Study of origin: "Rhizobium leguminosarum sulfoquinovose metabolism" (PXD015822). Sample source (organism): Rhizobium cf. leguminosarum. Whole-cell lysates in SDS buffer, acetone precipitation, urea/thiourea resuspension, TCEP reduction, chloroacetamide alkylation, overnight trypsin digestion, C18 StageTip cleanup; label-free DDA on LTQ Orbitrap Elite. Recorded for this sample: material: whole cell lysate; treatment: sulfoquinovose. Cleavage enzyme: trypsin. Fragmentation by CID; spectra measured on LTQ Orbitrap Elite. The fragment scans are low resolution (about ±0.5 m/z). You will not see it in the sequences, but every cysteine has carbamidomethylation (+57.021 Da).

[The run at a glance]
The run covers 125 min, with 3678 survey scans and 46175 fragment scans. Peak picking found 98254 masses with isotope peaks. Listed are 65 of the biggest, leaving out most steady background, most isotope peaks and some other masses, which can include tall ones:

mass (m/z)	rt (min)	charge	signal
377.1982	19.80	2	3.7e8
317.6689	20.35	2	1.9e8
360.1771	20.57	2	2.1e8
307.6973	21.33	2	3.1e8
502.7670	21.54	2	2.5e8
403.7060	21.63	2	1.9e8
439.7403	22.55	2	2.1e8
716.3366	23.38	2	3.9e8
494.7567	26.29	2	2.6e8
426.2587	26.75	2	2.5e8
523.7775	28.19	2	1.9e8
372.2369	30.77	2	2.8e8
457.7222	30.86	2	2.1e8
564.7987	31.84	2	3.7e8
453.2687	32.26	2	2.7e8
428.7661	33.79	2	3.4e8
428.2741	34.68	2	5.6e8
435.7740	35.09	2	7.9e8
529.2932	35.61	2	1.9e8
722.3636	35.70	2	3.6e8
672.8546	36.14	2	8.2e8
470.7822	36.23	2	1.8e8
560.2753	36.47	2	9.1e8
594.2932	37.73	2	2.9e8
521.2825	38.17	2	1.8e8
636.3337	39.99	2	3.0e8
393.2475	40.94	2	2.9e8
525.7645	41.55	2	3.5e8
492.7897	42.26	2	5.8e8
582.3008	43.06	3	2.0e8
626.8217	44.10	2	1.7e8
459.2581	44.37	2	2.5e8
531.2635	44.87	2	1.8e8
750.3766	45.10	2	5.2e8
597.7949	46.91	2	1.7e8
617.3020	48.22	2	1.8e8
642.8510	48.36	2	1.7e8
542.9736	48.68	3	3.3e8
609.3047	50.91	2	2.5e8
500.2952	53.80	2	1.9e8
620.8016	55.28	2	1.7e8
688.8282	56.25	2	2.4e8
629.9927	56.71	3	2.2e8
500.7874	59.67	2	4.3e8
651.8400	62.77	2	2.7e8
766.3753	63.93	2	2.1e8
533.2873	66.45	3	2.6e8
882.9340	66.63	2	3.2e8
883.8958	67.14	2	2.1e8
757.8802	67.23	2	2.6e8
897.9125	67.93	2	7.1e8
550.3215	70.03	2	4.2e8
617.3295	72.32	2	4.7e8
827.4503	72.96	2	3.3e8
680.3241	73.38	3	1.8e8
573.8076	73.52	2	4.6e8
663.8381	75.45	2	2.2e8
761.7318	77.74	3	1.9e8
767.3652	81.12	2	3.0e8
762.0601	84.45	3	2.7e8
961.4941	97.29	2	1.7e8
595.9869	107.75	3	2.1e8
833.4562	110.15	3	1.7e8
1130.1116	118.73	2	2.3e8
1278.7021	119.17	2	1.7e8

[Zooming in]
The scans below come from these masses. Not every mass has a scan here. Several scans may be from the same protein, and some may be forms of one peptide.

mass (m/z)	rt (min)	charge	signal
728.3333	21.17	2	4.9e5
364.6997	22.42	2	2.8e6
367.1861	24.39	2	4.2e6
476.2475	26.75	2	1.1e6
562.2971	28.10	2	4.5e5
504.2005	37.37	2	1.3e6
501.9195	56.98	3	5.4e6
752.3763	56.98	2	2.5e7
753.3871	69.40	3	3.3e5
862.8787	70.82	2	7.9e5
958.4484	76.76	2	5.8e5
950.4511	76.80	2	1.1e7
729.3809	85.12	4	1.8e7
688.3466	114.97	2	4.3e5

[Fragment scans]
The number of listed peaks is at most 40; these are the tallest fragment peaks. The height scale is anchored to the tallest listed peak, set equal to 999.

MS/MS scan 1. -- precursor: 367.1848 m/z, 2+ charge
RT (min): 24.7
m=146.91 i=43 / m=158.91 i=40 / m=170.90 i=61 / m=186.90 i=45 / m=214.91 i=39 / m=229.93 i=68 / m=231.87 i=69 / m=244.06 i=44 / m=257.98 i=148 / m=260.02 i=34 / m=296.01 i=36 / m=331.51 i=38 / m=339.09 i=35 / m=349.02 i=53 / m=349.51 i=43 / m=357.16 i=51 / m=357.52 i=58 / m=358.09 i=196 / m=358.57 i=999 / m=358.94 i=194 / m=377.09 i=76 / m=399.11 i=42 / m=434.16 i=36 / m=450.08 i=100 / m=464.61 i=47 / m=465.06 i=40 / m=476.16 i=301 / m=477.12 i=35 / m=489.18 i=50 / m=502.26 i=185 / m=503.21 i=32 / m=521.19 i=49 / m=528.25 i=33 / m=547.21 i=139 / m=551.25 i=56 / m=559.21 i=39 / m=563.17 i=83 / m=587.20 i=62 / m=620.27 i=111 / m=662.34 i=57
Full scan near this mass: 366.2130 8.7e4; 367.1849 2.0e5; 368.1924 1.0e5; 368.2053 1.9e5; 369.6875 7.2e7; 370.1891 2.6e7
Interpretation: no reliable match

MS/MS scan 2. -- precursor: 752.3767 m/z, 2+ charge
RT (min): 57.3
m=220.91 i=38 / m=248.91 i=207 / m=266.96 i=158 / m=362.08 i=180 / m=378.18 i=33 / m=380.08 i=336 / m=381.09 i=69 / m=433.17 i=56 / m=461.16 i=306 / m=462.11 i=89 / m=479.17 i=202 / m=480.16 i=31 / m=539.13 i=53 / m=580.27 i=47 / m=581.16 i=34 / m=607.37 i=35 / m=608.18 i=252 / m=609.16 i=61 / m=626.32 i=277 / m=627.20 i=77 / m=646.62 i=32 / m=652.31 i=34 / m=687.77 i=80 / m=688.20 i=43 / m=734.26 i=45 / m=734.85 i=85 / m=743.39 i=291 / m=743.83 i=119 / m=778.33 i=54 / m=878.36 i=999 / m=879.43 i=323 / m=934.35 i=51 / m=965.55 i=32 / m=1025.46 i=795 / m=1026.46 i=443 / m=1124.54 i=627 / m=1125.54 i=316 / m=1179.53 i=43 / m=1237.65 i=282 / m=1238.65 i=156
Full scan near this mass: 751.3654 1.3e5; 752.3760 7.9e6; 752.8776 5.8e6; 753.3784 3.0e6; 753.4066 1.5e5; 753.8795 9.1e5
Interpretation: EHIVFPEINYDK
Match confidence: 99%
Protein: a variant or close relative of Large ribosomal subunit protein uL5 (rplE, B5ZYU7, Rhizobium leguminosarum)
Explained peaks:
y4	539.13
y5	652.31
y7	878.36
y8	1025.46
y9	1124.54
y10	1237.65
y11^2+	687.77
b2	266.96
b3	380.08
b4	479.17
b5	626.32
b8	965.55
b2-H2O	248.91
b3-H2O	362.08
b4-H2O	461.16
b5-H2O	608.18
parent-H2O^2+	743.39
b3 isotope	381.09
b4-H2O isotope	462.11
b4 isotope	480.16
b5-H2O isotope	609.16
b5 isotope	627.20
y7 isotope	879.43
y8 isotope	1026.46
y9 isotope	1125.54
y10 isotope	1238.65

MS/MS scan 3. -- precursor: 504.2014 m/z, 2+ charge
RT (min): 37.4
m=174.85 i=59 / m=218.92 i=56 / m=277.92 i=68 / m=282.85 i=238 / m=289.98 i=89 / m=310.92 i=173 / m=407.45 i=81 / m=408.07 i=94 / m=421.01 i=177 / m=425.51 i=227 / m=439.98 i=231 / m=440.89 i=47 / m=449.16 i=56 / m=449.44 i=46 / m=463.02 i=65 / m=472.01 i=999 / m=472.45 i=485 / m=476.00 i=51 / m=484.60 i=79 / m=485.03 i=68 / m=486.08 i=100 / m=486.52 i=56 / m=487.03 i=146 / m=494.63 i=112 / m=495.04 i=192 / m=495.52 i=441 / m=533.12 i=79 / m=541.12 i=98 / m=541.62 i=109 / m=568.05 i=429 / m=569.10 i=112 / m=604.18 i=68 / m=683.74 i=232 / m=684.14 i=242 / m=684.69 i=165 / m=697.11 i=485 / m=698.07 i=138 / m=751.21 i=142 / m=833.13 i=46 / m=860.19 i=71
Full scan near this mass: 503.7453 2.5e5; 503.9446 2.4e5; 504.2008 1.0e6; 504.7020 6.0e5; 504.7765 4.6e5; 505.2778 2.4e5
Interpretation: M[+15.9949]YEFMDR
Match confidence: 99%
Protein: a variant or close relative of Large ribosomal subunit protein uL5 (rplE, B5ZYU7, Rhizobium leguminosarum)
Explained peaks:
y1	174.85
y2	289.98
y3	421.01
y4	568.05
y5	697.11
y6	860.19
b2	310.92
b3	439.98
b6	833.13
a2	282.85
parent-H2O^2+	495.52
b3 isotope	440.89
y4 isotope	569.10
y5 isotope	698.07

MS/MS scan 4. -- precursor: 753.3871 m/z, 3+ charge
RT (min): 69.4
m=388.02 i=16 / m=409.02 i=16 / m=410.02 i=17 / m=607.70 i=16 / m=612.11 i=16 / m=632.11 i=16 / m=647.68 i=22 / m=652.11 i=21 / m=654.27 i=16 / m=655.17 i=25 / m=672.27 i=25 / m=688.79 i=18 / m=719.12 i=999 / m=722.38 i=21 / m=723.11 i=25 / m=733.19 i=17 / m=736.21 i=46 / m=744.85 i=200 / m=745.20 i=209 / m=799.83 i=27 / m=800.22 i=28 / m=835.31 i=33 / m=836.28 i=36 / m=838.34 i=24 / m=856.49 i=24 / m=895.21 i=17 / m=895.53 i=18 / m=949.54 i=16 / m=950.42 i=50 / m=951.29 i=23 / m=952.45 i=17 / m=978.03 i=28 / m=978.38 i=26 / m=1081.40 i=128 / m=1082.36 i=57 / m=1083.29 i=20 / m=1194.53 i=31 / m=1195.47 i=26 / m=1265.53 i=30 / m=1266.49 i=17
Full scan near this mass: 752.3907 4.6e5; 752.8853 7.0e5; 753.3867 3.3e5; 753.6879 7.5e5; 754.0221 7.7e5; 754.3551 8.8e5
Interpretation: unknown

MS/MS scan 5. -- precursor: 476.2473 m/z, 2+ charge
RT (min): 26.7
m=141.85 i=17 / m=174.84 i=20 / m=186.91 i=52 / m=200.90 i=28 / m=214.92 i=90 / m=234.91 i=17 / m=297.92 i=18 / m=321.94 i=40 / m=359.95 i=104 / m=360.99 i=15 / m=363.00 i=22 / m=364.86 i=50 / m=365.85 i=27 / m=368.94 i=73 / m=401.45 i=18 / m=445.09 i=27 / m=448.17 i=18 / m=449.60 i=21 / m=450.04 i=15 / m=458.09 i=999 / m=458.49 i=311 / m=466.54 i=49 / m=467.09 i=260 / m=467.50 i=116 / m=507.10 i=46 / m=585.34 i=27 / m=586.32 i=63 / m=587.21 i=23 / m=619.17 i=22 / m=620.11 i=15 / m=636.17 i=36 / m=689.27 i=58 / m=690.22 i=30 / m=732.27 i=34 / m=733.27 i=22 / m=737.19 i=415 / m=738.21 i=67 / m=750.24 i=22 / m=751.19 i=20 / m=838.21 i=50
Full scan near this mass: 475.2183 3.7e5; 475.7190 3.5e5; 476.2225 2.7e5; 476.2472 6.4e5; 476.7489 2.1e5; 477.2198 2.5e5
Interpretation: ITTENAFR
Match confidence: 99%
Protein: LuxR family transcriptional regulator (A4U53_33320, A0A179BBN3, Rhizobium leguminosarum)
Explained peaks:
y2	321.94
y4	507.10
y5	636.17
y6	737.19
y7	838.21
b2	214.92
b4	445.09
y5-NH3	619.17
y6-H2O^2+	359.95
a2	186.91
parent-H2O^2+	467.09
y6 isotope	738.21

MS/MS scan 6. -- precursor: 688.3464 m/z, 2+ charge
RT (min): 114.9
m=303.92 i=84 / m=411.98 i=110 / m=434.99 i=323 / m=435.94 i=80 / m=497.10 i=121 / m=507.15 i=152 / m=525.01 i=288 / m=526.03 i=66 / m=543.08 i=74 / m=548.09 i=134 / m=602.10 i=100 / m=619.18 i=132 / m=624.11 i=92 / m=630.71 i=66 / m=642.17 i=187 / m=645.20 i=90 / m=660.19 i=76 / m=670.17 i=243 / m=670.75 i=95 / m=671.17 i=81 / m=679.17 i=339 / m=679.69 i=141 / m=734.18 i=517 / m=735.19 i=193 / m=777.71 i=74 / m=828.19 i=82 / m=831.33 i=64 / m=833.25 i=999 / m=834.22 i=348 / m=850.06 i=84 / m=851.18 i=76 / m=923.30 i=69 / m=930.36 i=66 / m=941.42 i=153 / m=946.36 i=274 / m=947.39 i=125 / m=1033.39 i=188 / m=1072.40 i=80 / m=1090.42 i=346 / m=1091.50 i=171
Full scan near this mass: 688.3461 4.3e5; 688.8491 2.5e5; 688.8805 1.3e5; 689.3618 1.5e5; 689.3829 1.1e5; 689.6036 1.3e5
Interpretation: DGIGSIVDAIMER
Match confidence: 99%
Protein: 3-oxoadipate enol-lactonase (GGE16_004237, A0AAE2MMQ6, Rhizobium leguminosarum)
Explained peaks:
y2	303.92
y3	434.99
y4	548.09
y5	619.18
y6	734.18
y7	833.25
y8	946.36
y9	1033.39
y10	1090.42
y12^2+	630.71
b6	543.08
b7	642.17
b9	828.19
b10	941.42
b5-H2O	411.98
b7-H2O	624.11
b10-H2O	923.30
y11^2+ or y5-NH3	602.10
parent-H2O^2+	679.17
y3 isotope	435.94
y6 isotope	735.19
y7 isotope	834.22
y8 isotope	947.39
y10 isotope	1091.50

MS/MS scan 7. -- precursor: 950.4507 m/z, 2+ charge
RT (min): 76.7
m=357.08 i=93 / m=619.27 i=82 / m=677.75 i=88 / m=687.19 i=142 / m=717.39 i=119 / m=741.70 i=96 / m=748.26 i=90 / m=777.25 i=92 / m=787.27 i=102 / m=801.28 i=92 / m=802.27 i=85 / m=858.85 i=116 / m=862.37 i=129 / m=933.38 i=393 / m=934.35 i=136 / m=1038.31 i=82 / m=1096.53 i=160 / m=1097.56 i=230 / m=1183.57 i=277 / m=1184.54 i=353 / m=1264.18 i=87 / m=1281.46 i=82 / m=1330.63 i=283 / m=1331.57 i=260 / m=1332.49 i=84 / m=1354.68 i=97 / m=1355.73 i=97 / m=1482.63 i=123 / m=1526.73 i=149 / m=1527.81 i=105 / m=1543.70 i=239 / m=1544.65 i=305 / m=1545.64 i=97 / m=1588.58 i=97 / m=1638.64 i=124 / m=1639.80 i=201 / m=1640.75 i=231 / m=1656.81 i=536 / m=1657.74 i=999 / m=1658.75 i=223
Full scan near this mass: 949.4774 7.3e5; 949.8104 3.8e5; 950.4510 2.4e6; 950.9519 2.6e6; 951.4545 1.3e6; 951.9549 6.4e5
Interpretation: ALQEQFSYANEMMIPK
Match confidence: 99%
Protein: a variant or close relative of Large ribosomal subunit protein uL5 (rplE, B5ZYU7, Rhizobium leguminosarum)
Explained peaks:
y5	619.27
y6	748.26
y7	862.37
y8	933.38
y9	1096.53
y10	1183.57
y11	1330.63
b6	717.39
b11	1281.46
b13	1543.70
b14	1656.81
b7-NH3	787.27
b13-NH3	1526.73
b14-NH3	1639.80
y8 isotope	934.35
y11 isotope	1331.57
b13-NH3 isotope	1527.81
b14-NH3 isotope	1640.75

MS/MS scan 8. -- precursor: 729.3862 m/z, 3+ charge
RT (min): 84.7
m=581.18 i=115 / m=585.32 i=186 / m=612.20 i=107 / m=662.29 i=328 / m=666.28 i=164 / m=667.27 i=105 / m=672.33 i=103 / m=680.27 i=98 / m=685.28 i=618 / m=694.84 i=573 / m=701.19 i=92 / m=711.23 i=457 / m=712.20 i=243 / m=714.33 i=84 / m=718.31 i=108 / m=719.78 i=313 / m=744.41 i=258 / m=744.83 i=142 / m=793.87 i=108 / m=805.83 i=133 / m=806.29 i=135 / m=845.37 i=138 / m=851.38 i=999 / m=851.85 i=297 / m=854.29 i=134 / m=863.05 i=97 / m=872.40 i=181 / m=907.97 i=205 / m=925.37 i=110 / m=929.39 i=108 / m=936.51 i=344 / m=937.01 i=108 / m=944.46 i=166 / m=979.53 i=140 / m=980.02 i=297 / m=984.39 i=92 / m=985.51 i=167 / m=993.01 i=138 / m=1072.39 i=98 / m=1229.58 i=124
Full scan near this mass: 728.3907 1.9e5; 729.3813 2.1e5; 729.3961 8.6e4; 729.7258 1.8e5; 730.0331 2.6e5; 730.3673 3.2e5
Interpretation: unidentified

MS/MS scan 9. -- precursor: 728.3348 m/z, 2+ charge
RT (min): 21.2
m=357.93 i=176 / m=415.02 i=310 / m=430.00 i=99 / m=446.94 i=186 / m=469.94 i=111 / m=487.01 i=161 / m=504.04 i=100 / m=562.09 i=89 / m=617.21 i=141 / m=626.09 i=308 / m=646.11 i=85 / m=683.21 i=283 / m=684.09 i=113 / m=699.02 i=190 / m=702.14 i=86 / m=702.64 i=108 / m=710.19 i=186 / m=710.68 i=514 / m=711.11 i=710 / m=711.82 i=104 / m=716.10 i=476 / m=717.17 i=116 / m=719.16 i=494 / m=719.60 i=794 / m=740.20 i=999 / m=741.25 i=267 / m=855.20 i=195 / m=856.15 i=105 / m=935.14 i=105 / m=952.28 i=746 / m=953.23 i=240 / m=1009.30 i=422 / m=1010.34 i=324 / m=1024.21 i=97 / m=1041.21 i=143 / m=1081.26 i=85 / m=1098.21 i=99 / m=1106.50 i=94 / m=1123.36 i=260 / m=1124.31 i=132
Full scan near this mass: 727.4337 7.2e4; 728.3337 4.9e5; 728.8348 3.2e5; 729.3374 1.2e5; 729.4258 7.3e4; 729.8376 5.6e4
Interpretation: FGQNGPN[+0.9840]GGPNGPGGK
Match confidence: 90%
Other possibilities: FGQNGPNGGPN[+0.9840]GPGGK [10%]
Protein: Probable periplasmic serine endoprotease DegP-like (ELI03_05555, A0A3S4A2V3, Rhizobium leguminosarum)
Explained peaks, taking the likeliest candidate:
y4	357.93
y5	415.02
y7	626.09
y8	683.21
y9	740.20
y10	855.20
y11	952.28
y12	1009.30
y13	1123.36
y13^2+	562.09
b4	446.94
b5	504.04
b7	716.10
b11	1041.21
b12	1098.21
b4-NH3	430.00
b5-NH3	487.01
b7-NH3	699.02
b11-NH3	1024.21
b12-NH3	1081.26
parent-H2O^2+	719.60
y8 isotope	684.09
b7 isotope	717.17
y9 isotope	741.25
y10 isotope	856.15
y11 isotope	953.23
y12 isotope	1010.34
y13 isotope	1124.31

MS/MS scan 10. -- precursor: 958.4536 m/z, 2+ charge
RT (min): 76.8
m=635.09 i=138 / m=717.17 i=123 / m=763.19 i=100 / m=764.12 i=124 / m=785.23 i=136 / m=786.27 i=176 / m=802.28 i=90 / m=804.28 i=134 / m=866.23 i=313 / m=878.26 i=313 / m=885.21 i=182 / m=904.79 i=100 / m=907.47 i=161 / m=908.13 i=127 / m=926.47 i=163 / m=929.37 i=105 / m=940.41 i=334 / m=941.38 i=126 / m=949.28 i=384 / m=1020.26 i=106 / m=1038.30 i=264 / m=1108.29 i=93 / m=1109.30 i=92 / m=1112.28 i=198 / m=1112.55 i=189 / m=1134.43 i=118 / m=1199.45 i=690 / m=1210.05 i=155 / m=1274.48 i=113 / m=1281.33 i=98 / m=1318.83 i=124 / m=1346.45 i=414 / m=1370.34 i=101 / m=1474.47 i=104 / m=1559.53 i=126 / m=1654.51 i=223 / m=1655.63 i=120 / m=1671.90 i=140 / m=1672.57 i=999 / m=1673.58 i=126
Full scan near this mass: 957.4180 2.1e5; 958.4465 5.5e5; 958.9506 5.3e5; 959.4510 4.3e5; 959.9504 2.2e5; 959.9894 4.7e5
Relative to scan 7, this peptide measures about 16.01 Da heavier. The peaks in common include that scan's b6 and b11. Moved by the same mass: scan 7's b13 to 1559.53, b14 to 1672.57, y5 to 635.09, y6 to 764.12, y7 to 878.26.
Interpretation: ALQEQFSYANEMM[+15.9949]IPK
Match confidence: 50%
Other possibilities: ALQEQFSYANEM[+15.9949]MIPK [45%]
Protein: a variant or close relative of Large ribosomal subunit protein uL5 (rplE, B5ZYU7, Rhizobium leguminosarum)
Explained peaks, taking the likeliest candidate:
y5	635.09
y6	764.12
y7	878.26
y9	1112.28
y10	1199.45
y11	1346.45
y12	1474.47
y13^2+	802.28
y14^2+	866.23
b6	717.17
b7	804.28
b9	1038.30
b11	1281.33
b13	1559.53
b14	1672.57
b7-H2O	786.27
b9-H2O	1020.26
b10-H2O	1134.43
b14-H2O	1654.51
b14-H2O isotope	1655.63
b14 isotope	1673.58

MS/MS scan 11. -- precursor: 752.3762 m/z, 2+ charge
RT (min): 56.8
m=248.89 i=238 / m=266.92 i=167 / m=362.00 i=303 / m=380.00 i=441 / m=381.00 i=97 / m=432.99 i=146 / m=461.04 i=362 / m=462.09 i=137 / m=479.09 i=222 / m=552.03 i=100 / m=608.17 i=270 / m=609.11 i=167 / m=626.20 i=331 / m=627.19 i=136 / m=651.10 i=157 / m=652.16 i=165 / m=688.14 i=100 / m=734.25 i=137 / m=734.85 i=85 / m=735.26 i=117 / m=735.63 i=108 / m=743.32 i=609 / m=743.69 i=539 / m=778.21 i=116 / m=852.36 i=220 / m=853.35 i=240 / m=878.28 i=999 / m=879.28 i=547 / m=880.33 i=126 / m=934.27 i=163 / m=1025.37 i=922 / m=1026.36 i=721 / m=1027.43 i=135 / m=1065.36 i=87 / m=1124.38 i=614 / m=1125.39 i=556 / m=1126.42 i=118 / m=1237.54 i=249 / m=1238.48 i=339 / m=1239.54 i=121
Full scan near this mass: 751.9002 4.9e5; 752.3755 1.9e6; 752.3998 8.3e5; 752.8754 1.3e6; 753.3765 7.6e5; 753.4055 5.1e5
Same precursor as scan 2 and at about the same time. Shared peaks include that scan's b3, b4, b5, y5, y7, y8, y9 and y10.
Interpretation: EHIVFPEINYDK
Match confidence: 99%
Protein: a variant or close relative of Large ribosomal subunit protein uL5 (rplE, B5ZYU7, Rhizobium leguminosarum)
Explained peaks:
y5	652.16
y7	878.28
y8	1025.37
y9	1124.38
y10	1237.54
b2	266.92
b3	380.00
b4	479.09
b5	626.20
b7	852.36
b2-H2O	248.89
b3-H2O	362.00
b4-H2O	461.04
b5-H2O	608.17
parent-H2O^2+	743.32
b3 isotope	381.00
b4-H2O isotope	462.09
b5 isotope	627.19
y7 isotope	879.28
y8 isotope	1026.36

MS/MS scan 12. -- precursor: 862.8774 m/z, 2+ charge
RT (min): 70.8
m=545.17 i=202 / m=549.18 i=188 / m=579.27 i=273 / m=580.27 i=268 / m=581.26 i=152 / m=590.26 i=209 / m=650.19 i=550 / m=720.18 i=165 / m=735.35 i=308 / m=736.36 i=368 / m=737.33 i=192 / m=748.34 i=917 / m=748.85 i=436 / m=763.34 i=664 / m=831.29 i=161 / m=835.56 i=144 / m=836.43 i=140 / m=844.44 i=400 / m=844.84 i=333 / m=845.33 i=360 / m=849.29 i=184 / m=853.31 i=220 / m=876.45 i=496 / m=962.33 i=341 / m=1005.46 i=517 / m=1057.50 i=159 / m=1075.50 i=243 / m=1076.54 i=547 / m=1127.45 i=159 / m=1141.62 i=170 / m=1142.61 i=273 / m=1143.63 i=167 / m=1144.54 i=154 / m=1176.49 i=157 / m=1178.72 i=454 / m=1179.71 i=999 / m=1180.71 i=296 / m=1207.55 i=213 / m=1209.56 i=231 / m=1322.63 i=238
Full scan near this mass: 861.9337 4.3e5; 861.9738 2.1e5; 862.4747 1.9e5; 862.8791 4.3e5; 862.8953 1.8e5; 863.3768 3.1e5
Interpretation: SADEDMAEILTEESGK
Match confidence: 99%
Protein: LuxR family transcriptional regulator (A4U53_33320, A0A179BBN3, Rhizobium leguminosarum)
Explained peaks:
y5	549.18
y6	650.19
y7	763.34
y8	876.45
y9	1005.46
y10	1076.54
y11	1207.55
y12	1322.63
b7	720.18
b8	849.29
b9	962.33
b10	1075.50
b11	1176.49
b8-H2O	831.29
b10-H2O	1057.50

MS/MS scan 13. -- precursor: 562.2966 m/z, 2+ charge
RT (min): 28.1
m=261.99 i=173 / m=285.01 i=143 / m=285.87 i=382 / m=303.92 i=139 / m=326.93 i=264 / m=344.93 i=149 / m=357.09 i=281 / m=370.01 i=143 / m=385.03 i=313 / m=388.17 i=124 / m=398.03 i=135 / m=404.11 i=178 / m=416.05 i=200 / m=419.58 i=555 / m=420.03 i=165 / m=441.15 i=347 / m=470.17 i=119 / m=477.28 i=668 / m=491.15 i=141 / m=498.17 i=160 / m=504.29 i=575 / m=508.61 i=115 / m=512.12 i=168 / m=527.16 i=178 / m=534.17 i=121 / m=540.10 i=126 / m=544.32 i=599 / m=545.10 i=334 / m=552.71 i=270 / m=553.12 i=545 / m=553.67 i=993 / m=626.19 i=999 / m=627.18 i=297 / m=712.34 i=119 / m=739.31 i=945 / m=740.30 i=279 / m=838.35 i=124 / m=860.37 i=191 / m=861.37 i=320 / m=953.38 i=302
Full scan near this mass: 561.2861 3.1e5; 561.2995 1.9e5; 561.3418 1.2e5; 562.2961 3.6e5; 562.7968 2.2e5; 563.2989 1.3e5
Interpretation: GLDVINAHER
Match confidence: 99%
Protein: L-iditol 2-dehydrogenase (A4U53_30125, A0A179BEY5, Rhizobium leguminosarum)
Explained peaks:
y2	303.92
y3	441.15
y4	512.12
y5	626.19
y6	739.31
y6^2+	370.01
y7	838.35
y7^2+	419.58
y8	953.38
y8^2+	477.28
b4	385.03
b5	498.17
a4	357.09
a5	470.17
parent-H2O^2+	553.67
y5 isotope	627.18
y6 isotope	740.30

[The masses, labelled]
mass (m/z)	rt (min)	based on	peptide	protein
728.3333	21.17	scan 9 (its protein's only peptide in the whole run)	FGQNGPN[+0.9840]GGPNGPGGK (site uncertain)	Probable periplasmic serine endoprotease DegP-like (A0A3S4A2V3) (rests on one peptide)
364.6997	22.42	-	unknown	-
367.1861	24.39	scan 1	unknown	-
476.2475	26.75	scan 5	ITTENAFR	LuxR family transcriptional regulator (A0A179BBN3)
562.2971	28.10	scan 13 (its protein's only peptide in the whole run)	GLDVINAHER	L-iditol 2-dehydrogenase (A0A179BEY5) (rests on one peptide)
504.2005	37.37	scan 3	M[+15.9949]YEFMDR	a variant or close relative of rplE
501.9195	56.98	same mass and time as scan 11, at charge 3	EHIVFPEINYDK	a variant or close relative of rplE
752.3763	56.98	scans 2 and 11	EHIVFPEINYDK	a variant or close relative of rplE
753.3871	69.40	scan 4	unknown	-
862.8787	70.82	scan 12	SADEDMAEILTEESGK	LuxR family transcriptional regulator (A0A179BBN3)
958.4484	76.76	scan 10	ALQEQFSYANEMM[+15.9949]IPK (site uncertain)	a variant or close relative of rplE
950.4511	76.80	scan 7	ALQEQFSYANEMMIPK	a variant or close relative of rplE
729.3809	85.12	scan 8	unknown	-
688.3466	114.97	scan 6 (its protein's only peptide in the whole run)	DGIGSIVDAIMER	3-oxoadipate enol-lactonase (A0AAE2MMQ6) (rests on one peptide)

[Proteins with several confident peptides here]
- Scans 2, 3, 7, 10 and 11: 3 peptides of Large ribosomal subunit protein uL5 (rplE, B5ZYU7, Rhizobium leguminosarum) or of its close relatives.
- Scans 5 and 12: 2 peptides of LuxR family transcriptional regulator (A4U53_33320, A0A179BBN3, Rhizobium leguminosarum). These scans cover residues 132-147 and 245-252 of its 260 residues.